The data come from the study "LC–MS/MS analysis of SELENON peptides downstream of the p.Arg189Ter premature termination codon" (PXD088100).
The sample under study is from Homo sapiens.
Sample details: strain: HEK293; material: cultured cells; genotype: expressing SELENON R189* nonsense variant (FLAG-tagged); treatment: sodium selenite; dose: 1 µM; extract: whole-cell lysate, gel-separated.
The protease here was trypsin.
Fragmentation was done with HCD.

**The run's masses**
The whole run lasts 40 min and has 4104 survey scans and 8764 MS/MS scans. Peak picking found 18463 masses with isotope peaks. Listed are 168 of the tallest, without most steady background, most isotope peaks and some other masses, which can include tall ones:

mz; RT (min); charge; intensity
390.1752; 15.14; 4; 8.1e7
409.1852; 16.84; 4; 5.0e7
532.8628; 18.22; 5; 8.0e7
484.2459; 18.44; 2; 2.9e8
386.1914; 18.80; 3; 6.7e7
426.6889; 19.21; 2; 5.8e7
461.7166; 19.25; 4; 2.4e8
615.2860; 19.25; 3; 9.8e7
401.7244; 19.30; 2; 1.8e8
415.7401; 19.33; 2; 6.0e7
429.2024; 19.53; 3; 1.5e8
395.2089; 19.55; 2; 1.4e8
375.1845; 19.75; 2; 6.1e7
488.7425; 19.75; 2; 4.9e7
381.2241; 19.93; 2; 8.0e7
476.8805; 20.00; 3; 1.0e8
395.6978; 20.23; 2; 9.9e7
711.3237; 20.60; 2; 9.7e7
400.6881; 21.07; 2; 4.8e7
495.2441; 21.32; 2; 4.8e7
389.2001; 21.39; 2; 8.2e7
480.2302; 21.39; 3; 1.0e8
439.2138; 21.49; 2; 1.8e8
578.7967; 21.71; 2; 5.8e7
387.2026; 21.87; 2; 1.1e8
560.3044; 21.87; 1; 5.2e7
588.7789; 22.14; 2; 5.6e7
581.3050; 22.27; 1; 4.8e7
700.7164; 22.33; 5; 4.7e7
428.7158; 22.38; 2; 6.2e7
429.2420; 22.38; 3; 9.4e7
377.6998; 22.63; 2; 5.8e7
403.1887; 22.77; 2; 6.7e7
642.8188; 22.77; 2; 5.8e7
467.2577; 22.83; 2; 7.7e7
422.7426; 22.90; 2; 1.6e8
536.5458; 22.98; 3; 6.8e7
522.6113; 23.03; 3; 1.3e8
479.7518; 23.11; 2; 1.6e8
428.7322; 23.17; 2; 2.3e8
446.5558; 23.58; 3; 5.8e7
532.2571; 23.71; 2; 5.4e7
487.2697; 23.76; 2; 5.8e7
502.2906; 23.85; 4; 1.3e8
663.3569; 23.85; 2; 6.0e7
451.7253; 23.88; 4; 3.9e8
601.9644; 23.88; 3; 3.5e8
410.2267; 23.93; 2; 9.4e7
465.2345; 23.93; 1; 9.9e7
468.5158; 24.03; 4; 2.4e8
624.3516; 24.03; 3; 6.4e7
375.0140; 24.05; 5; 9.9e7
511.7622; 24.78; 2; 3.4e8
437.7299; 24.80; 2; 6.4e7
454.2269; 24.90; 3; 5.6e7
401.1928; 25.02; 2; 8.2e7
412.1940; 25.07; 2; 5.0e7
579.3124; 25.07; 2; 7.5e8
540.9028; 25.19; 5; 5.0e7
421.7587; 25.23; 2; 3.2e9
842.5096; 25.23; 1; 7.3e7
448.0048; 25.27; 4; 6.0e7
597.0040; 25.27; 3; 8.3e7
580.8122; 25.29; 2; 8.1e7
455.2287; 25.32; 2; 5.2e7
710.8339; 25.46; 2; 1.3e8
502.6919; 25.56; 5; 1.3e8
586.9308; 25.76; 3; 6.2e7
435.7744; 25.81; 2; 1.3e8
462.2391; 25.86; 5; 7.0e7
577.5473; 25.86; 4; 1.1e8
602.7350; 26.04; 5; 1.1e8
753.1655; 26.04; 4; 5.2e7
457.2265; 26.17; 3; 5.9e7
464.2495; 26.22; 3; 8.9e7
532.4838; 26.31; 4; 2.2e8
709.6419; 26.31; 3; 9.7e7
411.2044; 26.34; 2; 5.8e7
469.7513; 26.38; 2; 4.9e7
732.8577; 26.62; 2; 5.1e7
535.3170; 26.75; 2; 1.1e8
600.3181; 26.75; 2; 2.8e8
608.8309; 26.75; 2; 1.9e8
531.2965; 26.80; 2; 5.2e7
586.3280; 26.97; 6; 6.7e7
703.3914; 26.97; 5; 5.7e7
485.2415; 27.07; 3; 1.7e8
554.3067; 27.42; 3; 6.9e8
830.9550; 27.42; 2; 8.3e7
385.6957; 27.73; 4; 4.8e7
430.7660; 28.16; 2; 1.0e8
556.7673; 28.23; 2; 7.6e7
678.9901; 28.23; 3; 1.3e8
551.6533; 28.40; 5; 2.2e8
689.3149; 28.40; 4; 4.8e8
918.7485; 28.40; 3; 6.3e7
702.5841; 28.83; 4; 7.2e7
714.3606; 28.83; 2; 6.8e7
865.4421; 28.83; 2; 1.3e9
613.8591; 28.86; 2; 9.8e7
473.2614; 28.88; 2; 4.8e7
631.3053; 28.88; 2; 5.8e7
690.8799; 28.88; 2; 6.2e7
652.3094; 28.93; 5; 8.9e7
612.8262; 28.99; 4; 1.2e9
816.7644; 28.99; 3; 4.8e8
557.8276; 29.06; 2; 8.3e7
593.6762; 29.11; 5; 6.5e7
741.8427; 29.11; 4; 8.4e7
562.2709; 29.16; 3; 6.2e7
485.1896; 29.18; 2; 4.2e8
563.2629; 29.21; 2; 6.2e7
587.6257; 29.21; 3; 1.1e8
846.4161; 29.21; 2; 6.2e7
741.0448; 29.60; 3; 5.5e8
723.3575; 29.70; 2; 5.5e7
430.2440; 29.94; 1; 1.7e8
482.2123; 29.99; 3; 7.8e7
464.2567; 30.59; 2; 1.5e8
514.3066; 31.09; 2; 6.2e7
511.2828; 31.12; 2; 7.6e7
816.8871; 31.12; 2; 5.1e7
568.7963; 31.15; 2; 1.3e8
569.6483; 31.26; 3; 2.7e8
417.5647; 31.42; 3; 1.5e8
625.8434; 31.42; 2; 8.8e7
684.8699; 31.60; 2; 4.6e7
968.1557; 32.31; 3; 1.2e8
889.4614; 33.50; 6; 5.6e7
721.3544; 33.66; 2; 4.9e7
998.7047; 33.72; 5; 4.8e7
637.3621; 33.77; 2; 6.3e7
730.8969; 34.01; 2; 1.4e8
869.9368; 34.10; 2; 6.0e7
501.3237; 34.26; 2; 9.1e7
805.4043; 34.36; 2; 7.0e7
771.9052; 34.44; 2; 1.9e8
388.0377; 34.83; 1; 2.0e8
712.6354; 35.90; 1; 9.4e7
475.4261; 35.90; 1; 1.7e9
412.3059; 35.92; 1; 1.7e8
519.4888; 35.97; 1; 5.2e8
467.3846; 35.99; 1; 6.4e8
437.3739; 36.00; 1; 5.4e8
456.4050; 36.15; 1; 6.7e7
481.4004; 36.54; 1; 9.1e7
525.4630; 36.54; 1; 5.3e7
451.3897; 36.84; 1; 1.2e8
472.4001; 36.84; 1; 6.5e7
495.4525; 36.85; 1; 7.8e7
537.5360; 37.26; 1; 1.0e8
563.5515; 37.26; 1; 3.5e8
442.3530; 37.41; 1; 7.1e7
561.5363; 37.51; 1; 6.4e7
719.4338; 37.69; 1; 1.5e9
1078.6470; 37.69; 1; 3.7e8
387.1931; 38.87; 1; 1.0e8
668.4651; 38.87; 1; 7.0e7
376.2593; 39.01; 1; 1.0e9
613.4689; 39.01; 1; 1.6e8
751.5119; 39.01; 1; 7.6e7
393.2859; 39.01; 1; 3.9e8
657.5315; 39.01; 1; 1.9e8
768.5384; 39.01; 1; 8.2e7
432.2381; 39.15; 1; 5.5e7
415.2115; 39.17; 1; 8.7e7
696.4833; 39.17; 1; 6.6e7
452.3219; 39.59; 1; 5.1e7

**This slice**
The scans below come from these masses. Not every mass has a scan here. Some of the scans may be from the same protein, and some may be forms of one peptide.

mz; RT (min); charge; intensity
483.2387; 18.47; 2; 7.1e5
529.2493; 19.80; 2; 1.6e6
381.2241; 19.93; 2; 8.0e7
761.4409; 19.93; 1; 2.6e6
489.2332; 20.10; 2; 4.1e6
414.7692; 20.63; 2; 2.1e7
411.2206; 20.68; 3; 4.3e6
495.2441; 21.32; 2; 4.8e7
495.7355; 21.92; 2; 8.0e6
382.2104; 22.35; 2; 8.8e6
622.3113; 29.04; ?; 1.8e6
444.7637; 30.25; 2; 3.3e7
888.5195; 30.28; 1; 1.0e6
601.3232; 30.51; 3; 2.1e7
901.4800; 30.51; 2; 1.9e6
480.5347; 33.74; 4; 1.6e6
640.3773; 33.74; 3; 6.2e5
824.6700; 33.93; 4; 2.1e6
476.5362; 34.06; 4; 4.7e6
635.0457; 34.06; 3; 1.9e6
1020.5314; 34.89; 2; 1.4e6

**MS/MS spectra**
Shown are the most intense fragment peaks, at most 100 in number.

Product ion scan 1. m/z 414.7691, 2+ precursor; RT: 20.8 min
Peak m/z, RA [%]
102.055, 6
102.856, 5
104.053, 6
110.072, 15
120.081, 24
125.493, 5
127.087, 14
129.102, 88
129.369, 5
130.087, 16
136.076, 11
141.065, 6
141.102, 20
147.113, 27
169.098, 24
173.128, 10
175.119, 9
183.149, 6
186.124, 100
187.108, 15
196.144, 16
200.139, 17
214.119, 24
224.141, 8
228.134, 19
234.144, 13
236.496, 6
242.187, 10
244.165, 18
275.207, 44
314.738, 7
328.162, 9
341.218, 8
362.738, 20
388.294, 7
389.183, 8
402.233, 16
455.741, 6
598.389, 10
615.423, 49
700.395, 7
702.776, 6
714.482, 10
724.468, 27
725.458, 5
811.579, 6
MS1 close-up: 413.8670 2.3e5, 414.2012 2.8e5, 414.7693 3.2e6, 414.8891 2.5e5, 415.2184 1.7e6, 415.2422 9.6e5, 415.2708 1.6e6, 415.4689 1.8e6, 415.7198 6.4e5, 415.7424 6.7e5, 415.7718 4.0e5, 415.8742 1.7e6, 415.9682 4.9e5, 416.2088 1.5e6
Interpretation: NVNLIKK - high
From: WD repeat-containing protein 43 (WDR43, Q15061)
Matched peaks: {"186.124": "a2", "129.102": "y1-H2O", "615.423": "y5", "275.207": "y2", "147.113": "y1", "214.119": "b2", "130.087": "y1-NH3", "598.389": "y5-NH3", "714.482": "y6", "328.162": "b3", "341.218": "int NLI", "388.294": "y3"}

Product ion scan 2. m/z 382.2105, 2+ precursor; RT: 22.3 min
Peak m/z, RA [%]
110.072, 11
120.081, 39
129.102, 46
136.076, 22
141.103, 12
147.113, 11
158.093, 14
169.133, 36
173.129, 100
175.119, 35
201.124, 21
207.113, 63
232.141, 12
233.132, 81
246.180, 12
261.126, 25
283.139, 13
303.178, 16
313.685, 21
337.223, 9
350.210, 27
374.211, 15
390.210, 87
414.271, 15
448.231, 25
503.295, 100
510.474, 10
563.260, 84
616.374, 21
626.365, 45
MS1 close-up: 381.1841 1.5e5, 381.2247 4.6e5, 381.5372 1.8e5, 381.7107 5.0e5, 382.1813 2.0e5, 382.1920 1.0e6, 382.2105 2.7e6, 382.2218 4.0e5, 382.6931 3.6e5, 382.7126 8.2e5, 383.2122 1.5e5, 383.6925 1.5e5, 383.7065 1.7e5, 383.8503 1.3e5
Interpretation: M(+15.99)LLSAGR - high
From: WD repeat-containing protein 43 (WDR43, Q15061)
Matched peaks: {"503.295": "y5", "390.210": "y4", "233.132": "a2", "175.119": "y1", "350.210": "precursor-CH4SO^2+", "261.126": "b2", "616.374": "y6", "303.178": "y3", "374.211": "b3", "158.093": "y1-NH3", "232.141": "y2"}

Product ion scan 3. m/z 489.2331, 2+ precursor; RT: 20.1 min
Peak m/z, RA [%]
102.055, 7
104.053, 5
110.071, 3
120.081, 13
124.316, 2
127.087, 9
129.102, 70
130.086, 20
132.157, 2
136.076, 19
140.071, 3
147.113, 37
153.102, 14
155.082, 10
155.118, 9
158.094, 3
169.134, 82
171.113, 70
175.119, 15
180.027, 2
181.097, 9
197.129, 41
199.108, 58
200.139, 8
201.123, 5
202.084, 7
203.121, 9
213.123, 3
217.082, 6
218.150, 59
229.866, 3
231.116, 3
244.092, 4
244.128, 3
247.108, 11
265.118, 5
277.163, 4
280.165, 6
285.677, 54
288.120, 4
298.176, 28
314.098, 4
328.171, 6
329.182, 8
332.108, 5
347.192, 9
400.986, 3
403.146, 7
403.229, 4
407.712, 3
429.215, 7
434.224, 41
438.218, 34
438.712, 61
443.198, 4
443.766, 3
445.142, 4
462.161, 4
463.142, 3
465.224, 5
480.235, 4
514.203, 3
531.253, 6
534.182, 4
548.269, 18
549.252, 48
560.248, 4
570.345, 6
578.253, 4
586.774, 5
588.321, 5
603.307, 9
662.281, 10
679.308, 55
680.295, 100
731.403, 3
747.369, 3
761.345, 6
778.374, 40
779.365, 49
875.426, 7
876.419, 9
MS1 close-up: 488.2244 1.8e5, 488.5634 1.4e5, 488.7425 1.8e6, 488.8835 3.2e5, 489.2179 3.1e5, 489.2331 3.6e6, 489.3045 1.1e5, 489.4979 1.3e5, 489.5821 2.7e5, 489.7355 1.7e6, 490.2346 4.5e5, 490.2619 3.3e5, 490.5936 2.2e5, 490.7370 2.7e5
Interpretation: TPVMN(+0.98)SEAK - high
From: WD repeat-containing protein 43 (WDR43, Q15061)
Matched peaks: {"680.295": "y6", "169.134": "int PV-CO", "129.102": "y1-H2O", "171.113": "a2", "438.712": "y8^2+", "218.150": "y2", "199.108": "b2", "779.365": "y7", "549.252": "y5", "434.224": "y4", "197.129": "int PV", "147.113": "y1", "298.176": "b3", "130.086": "y1-NH3", "662.281": "y6-H2O", "876.419": "y8", "347.192": "y3", "203.121": "int VM-CO", "181.097": "b2-H2O", "329.182": "y3-H2O", "200.139": "y2-H2O", "102.055": "imm(E)", "429.215": "b4", "403.146": "int N(+0.98)SEA", "280.165": "b3-H2O", "328.171": "int PVM", "217.082": "int SE", "761.345": "y7-H2O", "332.108": "int N(+0.98)SE", "201.123": "y2-NH3", "104.053": "imm(M)", "314.098": "int N(+0.98)SE-H2O", "443.198": "int PVMN(+0.98)", "480.235": "precursor-H2O^2+", "288.120": "int SEA", "231.116": "int VM"}

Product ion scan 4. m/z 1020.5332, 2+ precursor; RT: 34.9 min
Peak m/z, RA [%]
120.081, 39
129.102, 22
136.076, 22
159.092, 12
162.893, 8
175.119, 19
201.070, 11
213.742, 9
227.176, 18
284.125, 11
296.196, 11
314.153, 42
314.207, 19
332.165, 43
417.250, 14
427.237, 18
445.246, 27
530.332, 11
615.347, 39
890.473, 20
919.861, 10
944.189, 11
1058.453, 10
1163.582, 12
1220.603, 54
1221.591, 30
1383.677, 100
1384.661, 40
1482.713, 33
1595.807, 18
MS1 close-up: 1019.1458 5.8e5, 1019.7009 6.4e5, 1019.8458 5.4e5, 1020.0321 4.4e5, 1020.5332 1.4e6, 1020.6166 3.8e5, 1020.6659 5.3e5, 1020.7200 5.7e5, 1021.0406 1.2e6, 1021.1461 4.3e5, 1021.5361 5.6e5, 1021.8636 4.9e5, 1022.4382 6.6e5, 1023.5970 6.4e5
Interpretation: MSLLLVYGSWFQPTIER - high
From: WD repeat-containing protein 43 (WDR43, Q15061)
Matched peaks: {"1383.677": "y11", "1220.603": "y10", "332.165": "b3", "314.153": "b3-H2O", "120.081": "imm(F)", "615.347": "y5", "1482.713": "y12", "445.246": "b4", "136.076": "imm(Y)", "890.473": "y7", "314.207": "int SLL", "175.119": "y1", "427.237": "b4-H2O", "227.176": "int LL", "1595.807": "y13", "417.250": "y3", "159.092": "imm(W)", "1163.582": "y9", "201.070": "b2-H2O", "296.196": "int SLL-H2O"}

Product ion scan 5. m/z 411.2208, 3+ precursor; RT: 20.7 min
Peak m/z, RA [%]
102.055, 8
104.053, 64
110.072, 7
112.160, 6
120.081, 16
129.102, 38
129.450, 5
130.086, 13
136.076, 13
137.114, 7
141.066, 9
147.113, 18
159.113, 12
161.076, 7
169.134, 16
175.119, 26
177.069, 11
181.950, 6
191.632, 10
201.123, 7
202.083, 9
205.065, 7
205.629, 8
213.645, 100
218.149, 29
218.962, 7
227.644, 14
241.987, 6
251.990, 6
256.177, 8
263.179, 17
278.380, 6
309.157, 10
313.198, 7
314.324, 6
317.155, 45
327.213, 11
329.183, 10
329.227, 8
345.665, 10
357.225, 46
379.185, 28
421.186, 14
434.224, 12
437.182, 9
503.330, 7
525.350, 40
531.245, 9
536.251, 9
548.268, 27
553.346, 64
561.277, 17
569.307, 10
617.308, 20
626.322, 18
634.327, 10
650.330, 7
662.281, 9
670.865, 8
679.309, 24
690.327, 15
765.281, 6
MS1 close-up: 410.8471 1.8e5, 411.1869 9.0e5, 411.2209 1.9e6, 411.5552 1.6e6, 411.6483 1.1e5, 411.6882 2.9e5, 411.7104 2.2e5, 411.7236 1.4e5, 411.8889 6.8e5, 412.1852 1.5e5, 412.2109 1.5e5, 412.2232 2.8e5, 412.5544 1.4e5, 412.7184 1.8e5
Against scan 3, the neutral mass is about 254.19 Da heavier. Shared peaks include that scan's y1, y2 and y4.
Interpretation: VRTPVMNSEAK - high
From: WD repeat-containing protein 43 (WDR43, Q15061)
Matched peaks: {"553.346": "b5", "104.053": "imm(M)", "357.225": "b3", "525.350": "a5", "129.102": "y1-H2O", "218.149": "y2", "548.268": "y5", "679.309": "y6", "147.113": "y1", "227.644": "b4^2+", "130.086": "y1-NH3", "434.224": "y4", "329.183": "y3-H2O", "662.281": "y6-NH3", "531.245": "y5-NH3", "102.055": "imm(E)", "329.227": "a3", "256.177": "b2", "201.123": "y2-NH3"}

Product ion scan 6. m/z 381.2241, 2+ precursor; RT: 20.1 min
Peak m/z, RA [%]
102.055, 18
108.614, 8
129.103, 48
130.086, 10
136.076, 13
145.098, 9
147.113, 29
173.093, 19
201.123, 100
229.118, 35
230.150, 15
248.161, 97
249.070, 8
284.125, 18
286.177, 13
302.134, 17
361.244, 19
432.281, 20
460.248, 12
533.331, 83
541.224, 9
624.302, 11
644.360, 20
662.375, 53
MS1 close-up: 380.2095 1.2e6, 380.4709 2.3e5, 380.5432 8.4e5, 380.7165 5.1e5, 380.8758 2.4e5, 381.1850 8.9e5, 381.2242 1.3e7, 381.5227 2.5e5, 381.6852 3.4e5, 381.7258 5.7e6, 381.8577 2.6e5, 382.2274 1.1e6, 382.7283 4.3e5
Interpretation: VETAITK - high
From: WD repeat-containing protein 43 (WDR43, Q15061)
Matched peaks: {"201.123": "a2", "248.161": "y2", "533.331": "y5", "662.375": "y6", "129.103": "y1-H2O", "229.118": "b2", "147.113": "y1", "644.360": "y6-H2O", "432.281": "y4", "173.093": "int TA", "361.244": "y3", "284.125": "int ETA-H2O", "102.055": "imm(E)", "302.134": "int ETA", "230.150": "y2-H2O", "286.177": "int TAI", "130.086": "y1-NH3", "145.098": "int TA-CO"}

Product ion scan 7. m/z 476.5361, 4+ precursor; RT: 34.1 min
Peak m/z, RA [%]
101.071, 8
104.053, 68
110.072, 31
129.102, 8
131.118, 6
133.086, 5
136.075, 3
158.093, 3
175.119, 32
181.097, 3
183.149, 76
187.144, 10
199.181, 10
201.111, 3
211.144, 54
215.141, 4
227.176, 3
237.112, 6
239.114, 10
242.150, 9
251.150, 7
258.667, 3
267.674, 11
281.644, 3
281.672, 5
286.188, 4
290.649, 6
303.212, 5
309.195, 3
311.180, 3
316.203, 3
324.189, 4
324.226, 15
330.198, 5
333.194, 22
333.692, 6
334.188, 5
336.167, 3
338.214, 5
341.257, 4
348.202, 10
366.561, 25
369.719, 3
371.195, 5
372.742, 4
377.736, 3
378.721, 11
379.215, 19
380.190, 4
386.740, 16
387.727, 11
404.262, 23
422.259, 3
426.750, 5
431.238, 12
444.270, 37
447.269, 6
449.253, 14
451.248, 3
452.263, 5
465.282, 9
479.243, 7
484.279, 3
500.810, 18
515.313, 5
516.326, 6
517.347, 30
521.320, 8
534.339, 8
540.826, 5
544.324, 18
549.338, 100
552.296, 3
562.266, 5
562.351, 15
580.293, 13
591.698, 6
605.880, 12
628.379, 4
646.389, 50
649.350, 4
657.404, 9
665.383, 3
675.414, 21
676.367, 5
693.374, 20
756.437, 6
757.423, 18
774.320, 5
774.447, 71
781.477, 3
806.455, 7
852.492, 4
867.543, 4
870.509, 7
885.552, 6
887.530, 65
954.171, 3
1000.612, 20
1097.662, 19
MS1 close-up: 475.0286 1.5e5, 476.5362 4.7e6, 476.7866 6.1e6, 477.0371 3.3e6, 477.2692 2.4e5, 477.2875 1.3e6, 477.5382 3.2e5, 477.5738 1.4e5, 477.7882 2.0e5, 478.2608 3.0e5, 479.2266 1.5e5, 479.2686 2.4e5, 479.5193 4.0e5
Interpretation: MPLHTIIPLLQELTKR - high
From: WD repeat-containing protein 43 (WDR43, Q15061)
Matched peaks: {"549.338": "y9^2+", "183.149": "int PL-CO", "774.447": "y6", "104.053": "imm(M)", "887.530": "y7", "211.144": "int PL", "646.389": "y5", "444.270": "y7^2+", "175.119": "y1", "110.072": "imm(H)", "517.347": "y4", "366.561": "y9^3+", "404.262": "y3", "693.374": "b6", "1000.612": "y8", "379.215": "y6-NH3^2+", "1097.662": "y9", "757.423": "y6-NH3", "500.810": "y8^2+", "324.226": "int IIP", "449.253": "int PLHT", "580.293": "b5", "605.880": "y10^2+", "378.721": "y6-H2O^2+", "387.727": "y6^2+", "187.144": "int TI-CO", "239.114": "int HT", "199.181": "int II-CO", "348.202": "int PLH", "242.150": "int LQ", "465.282": "int LHTI", "101.071": "imm(Q)", "521.320": "y13^3+", "870.509": "y7-NH3", "806.455": "b7", "479.243": "b4", "251.150": "int LH", "756.437": "y6-H2O", "290.649": "b5^2+", "303.212": "y2", "452.263": "b8^2+", "540.826": "y9-NH3^2+", "371.195": "int LQE", "286.188": "y2-NH3", "215.141": "int TI", "628.379": "y5-H2O", "227.176": "int II", "484.279": "int LLQE", "665.383": "a6", "281.644": "b5-H2O^2+", "451.248": "a4", "158.093": "y1-NH3", "781.477": "y13^2+", "552.296": "a5"}

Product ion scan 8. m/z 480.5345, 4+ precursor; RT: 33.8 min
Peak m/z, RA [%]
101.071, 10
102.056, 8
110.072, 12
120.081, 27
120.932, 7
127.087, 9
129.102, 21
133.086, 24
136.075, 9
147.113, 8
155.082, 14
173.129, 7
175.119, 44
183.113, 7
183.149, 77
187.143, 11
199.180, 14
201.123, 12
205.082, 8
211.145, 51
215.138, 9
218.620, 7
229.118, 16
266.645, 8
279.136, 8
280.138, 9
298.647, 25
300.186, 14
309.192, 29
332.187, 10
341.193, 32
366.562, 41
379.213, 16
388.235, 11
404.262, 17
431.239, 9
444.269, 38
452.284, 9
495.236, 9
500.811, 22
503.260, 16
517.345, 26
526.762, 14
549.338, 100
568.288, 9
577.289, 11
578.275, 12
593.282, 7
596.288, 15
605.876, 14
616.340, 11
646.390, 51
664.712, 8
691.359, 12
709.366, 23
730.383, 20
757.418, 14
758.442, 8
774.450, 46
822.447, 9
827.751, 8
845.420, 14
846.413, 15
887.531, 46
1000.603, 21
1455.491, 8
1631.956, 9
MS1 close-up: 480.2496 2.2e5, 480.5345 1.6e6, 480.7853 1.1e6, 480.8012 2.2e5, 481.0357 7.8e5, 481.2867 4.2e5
Relative to scan 7, the neutral mass is about 15.99 Da heavier. Shared peaks include scan 7's y6, y7, y7^2+, y8, y8^2+, y9^2+, y9^3+ and y10^2+. Moved by the same mass, divided by the ion's charge: that scan's b4 to 495.236, b5 to 596.288, b5^2+ to 298.647, b6 to 709.366, b7 to 822.447.
Interpretation: M(+15.99)PLHTIIPLLQELTKR - high
From: WD repeat-containing protein 43 (WDR43, Q15061)
Matched peaks: {"549.338": "y9^2+", "183.149": "int PL-CO", "646.390": "y5", "211.145": "int PL", "887.531": "y7", "774.450": "y6", "175.119": "y1", "366.562": "y9^3+", "444.269": "y7^2+", "517.345": "y4", "298.647": "b5^2+", "709.366": "b6", "500.811": "y8^2+", "1000.603": "y8", "404.262": "y3", "379.213": "y6-NH3^2+", "596.288": "b5", "605.876": "y10^2+", "757.418": "y6-NH3", "110.072": "imm(H)", "578.275": "b5-H2O", "691.359": "b6-H2O", "187.143": "int TI-CO", "101.071": "imm(Q)", "215.138": "int TI", "568.288": "a5", "452.284": "int PLLQ", "822.447": "b7", "495.236": "b4", "431.239": "b4-CH4SO", "102.056": "imm(E)", "758.442": "b13^2+"}

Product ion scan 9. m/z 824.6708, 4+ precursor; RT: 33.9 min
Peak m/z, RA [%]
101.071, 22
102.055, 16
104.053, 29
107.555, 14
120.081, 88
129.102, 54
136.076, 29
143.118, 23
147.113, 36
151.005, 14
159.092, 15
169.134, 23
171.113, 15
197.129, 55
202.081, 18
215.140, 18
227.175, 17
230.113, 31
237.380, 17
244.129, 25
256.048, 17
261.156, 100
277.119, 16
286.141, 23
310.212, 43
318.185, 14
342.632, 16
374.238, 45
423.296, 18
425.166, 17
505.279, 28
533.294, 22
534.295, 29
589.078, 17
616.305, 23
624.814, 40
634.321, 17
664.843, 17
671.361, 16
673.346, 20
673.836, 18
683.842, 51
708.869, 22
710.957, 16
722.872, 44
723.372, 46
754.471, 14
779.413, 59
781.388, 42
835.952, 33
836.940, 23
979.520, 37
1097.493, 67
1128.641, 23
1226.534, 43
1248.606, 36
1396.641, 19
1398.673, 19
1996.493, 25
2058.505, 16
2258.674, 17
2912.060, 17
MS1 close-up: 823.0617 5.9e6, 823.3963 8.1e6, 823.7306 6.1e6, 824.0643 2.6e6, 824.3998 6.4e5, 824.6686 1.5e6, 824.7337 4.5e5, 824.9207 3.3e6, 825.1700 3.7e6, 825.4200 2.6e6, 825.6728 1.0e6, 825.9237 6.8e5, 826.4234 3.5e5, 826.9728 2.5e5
Interpretation: KGKEDLQTNSFPVLLTQGLESNDFEMLNK - high
From: WD repeat-containing protein 43 (WDR43, Q15061)
Matched peaks: {"261.156": "y2", "120.081": "imm(F)", "1097.493": "y9", "779.413": "b14^2+", "197.129": "int PV", "129.102": "y1-H2O", "723.372": "b13^2+ isotope", "374.238": "y3", "722.872": "b13^2+", "1226.534": "y10", "310.212": "int PVL", "781.388": "y6", "624.814": "b11^2+", "147.113": "y1", "1248.606": "b11", "835.952": "b15^2+", "230.113": "int QT", "104.053": "imm(M)", "505.279": "y4", "244.129": "y2-NH3", "169.134": "int PV-CO", "616.305": "y5-H2O", "143.118": "int GL-CO", "101.071": "imm(Q)", "673.346": "b12^2+", "1396.641": "y12", "423.296": "int PVLL", "215.140": "int LT", "202.081": "int NS", "227.175": "int LL", "634.321": "y5", "671.361": "b6", "102.055": "imm(E)", "277.119": "int FE", "171.113": "int GL"}

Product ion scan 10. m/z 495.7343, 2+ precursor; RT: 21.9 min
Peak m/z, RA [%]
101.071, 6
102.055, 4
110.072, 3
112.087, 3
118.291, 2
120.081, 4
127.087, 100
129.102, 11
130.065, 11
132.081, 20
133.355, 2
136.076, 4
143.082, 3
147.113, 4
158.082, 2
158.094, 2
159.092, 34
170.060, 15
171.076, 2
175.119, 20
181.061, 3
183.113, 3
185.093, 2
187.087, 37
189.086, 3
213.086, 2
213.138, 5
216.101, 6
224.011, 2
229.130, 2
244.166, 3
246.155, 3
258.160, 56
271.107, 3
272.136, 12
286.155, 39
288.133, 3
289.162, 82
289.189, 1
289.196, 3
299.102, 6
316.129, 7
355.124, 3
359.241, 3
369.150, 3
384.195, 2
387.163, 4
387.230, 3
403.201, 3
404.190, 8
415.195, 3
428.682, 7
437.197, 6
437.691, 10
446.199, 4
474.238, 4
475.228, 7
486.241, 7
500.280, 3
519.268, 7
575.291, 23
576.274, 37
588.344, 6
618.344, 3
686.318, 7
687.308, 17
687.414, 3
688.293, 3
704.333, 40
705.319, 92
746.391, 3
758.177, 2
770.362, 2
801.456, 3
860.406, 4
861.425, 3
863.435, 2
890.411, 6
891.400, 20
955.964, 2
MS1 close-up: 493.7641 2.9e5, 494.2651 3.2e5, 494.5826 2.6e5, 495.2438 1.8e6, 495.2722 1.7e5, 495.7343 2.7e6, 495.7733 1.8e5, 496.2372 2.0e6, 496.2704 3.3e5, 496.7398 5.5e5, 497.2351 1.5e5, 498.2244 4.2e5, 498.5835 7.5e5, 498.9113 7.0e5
Interpretation: VWETAN(+0.98)NR - high
From: WD repeat-containing protein 43 (WDR43, Q15061)
Matched peaks: {"705.319": "y6", "289.162": "y2", "258.160": "a2", "286.155": "b2", "576.274": "y5", "159.092": "imm(W)", "175.119": "y1", "891.400": "y7", "687.308": "y6-H2O", "272.136": "y2-NH3", "437.691": "y7-NH3^2+", "404.190": "y3", "475.228": "y4", "316.129": "int WE", "437.197": "y7-H2O^2+", "102.055": "imm(E)", "446.199": "y7^2+", "387.163": "y3-NH3", "112.087": "imm(R-NH3)", "688.293": "y6-NH3", "288.133": "int WE-CO", "415.195": "b3", "158.094": "y1-NH3"}

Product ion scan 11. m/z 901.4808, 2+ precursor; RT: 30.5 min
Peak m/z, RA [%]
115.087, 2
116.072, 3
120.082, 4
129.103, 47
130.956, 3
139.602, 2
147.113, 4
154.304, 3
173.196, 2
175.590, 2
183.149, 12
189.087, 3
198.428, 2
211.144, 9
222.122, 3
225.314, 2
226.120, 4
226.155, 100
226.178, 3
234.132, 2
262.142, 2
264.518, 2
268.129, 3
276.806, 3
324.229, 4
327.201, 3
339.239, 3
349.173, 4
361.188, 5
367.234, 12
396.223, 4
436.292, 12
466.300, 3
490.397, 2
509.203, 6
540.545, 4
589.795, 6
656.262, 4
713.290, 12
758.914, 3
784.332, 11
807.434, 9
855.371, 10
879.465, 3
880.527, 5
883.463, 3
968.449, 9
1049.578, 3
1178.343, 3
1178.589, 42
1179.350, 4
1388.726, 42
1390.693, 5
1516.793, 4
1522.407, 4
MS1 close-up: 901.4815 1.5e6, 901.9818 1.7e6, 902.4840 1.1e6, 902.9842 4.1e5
Interpretation: STPKPIPILAAGFC(+57.02)SDK - high
From: WD repeat-containing protein 43 (WDR43, Q15061)
Matched peaks: {"129.103": "y1-H2O", "1178.589": "y11", "1388.726": "y13", "713.290": "y6", "436.292": "int PKPI", "784.332": "y7", "855.371": "y8", "968.449": "y9", "807.434": "y15^2+", "589.795": "y11^2+", "509.203": "y4", "349.173": "y3", "147.113": "y1", "396.223": "b4-H2O", "324.229": "int IPI", "656.262": "y5", "120.082": "imm(F)", "339.239": "int KPI", "758.914": "y14^2+", "268.129": "b3-H2O", "189.087": "b2", "466.300": "int PILAA", "327.201": "int TPK", "262.142": "y2"}

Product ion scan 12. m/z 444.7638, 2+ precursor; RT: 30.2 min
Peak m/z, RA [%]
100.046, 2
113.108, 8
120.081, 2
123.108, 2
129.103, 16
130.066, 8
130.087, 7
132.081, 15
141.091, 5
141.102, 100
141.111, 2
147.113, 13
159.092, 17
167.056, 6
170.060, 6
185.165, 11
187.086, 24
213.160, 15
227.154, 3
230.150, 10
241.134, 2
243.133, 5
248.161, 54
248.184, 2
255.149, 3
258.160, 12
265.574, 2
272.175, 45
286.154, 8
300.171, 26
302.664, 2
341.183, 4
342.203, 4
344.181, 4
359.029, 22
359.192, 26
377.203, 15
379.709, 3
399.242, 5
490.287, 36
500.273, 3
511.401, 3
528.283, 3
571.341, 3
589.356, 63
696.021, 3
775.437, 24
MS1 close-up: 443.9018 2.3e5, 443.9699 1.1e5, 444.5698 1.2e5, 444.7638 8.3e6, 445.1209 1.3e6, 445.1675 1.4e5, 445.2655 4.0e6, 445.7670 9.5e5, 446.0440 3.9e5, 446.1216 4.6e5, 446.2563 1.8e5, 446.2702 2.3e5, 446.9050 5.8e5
Interpretation: LWVLETK - high
From: WD repeat-containing protein 43 (WDR43, Q15061)
Matched peaks: {"589.356": "y5", "248.161": "y2", "272.175": "a2", "490.287": "y4", "359.192": "y3-H2O", "300.171": "b2", "775.437": "y6", "159.092": "imm(W)", "129.103": "y1-H2O", "377.203": "y3", "213.160": "int VL", "147.113": "y1", "258.160": "int WV-CO", "185.165": "int VL-CO", "230.150": "y2-H2O", "286.154": "int WV", "130.087": "y1-NH3", "243.133": "int LE", "399.242": "b3", "344.181": "int LET", "342.203": "int VLE", "571.341": "y5-H2O", "528.283": "int WVLE", "379.709": "y6-NH3^2+"}

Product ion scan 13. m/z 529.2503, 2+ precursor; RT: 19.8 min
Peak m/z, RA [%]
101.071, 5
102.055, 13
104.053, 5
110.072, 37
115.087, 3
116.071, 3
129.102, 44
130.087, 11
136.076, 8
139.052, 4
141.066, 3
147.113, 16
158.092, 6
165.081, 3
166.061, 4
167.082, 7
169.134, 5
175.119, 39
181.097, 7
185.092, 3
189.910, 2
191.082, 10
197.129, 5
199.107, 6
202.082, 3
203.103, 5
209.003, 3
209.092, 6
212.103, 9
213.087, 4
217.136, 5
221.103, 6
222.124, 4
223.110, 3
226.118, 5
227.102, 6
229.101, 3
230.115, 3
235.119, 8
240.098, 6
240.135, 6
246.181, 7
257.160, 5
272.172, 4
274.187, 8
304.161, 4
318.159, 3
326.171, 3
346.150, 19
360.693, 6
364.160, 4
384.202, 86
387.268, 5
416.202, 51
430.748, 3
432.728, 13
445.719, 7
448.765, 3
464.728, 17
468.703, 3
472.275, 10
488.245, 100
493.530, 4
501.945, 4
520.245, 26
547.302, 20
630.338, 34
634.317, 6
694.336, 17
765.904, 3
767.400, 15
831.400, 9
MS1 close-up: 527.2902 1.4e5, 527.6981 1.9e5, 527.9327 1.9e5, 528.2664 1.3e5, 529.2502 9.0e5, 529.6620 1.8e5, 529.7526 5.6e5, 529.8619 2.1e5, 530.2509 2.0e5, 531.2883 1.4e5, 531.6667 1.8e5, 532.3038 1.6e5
Interpretation: EPHM(+15.99)C(+57.02)LVR - high
From: WD repeat-containing protein 43 (WDR43, Q15061)
Matched peaks: {"384.202": "y6-CH4SO^2+", "416.202": "y6^2+", "175.119": "y1", "110.072": "imm(H)", "630.338": "y5-CH4SO", "520.245": "precursor-H2O^2+", "547.302": "y4", "346.150": "b3-H2O", "464.728": "y7^2+", "694.336": "y5", "767.400": "y6-CH4SO", "432.728": "y7-CH4SO^2+", "102.055": "a1", "831.400": "y6", "274.187": "y2", "209.092": "b2-H2O", "199.107": "a2", "158.092": "y1-NH3", "227.102": "b2", "257.160": "y2-NH3", "387.268": "y3", "104.053": "imm(M)", "364.160": "b3"}

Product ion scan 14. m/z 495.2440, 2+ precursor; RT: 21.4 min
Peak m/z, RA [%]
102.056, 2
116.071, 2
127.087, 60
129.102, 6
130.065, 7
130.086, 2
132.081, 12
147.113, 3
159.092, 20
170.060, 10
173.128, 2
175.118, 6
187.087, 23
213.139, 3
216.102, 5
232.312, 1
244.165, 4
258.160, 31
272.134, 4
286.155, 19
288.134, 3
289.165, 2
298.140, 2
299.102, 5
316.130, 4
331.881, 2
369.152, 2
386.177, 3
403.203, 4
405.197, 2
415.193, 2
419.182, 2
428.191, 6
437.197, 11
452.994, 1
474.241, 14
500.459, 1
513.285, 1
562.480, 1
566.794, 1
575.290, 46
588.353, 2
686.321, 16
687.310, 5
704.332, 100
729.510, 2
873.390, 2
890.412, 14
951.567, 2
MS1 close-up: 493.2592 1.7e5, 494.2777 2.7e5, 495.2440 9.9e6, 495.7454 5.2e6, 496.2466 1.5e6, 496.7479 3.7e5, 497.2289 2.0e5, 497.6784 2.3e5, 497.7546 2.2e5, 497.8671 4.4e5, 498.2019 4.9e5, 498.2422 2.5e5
Against scan 10, this peptide measures about 0.98 Da lighter. Recurring here: that scan's b2, b3, y1 and y2. Moved by the same mass: that scan's y3 to 403.203, y4 to 474.241, y5 to 575.290, y6 to 704.332, y7 to 890.412.
Interpretation: VWETANNR - high
From: WD repeat-containing protein 43 (WDR43, Q15061)
Matched peaks: {"704.332": "y6", "575.290": "y5", "258.160": "a2", "159.092": "imm(W)", "286.155": "b2", "686.321": "y6-H2O", "890.412": "y7", "474.241": "y4", "437.197": "y7-NH3^2+", "175.118": "y1", "687.310": "y6-NH3", "403.203": "y3", "316.130": "int WE", "272.134": "y2-NH3", "386.177": "y3-NH3", "288.134": "int WE-CO", "415.193": "b3", "289.165": "y2", "102.056": "imm(E)", "873.390": "y7-NH3"}

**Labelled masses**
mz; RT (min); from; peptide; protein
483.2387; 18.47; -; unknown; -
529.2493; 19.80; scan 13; EPHM(+15.99)C(+57.02)LVR; WDR43
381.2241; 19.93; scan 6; VETAITK; WDR43
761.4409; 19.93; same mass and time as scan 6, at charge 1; VETAITK; WDR43
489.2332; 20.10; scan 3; TPVMN(+0.98)SEAK; WDR43
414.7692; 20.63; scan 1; NVNLIKK; WDR43
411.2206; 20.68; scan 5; VRTPVMNSEAK; WDR43
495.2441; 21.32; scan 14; VWETANNR; WDR43
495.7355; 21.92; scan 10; VWETAN(+0.98)NR; WDR43
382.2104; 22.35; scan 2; M(+15.99)LLSAGR; WDR43
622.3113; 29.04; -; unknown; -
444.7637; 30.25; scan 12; LWVLETK; WDR43
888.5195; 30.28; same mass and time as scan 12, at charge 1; LWVLETK; WDR43
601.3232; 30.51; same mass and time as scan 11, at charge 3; STPKPIPILAAGFC(+57.02)SDK; WDR43
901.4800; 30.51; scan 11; STPKPIPILAAGFC(+57.02)SDK; WDR43
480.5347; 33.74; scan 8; M(+15.99)PLHTIIPLLQELTKR; WDR43
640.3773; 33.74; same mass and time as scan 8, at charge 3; M(+15.99)PLHTIIPLLQELTKR; WDR43
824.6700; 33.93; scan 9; KGKEDLQTNSFPVLLTQGLESNDFEMLNK; WDR43
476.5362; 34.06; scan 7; MPLHTIIPLLQELTKR; WDR43
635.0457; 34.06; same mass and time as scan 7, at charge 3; MPLHTIIPLLQELTKR; WDR43
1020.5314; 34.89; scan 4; MSLLLVYGSWFQPTIER; WDR43

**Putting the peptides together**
- Scans 1, 2, 3, 4, 5, 6, 7, 8, 9, 10, 11, 12, 13 and 14: 12 peptides of WD repeat-containing protein 43 (WDR43, Q15061). These scans cover residues 40-47, 182-188, 192-198, 328-361, 368-375, 385-402, 452-480, 486-492 and 497-512 of its 677 residues.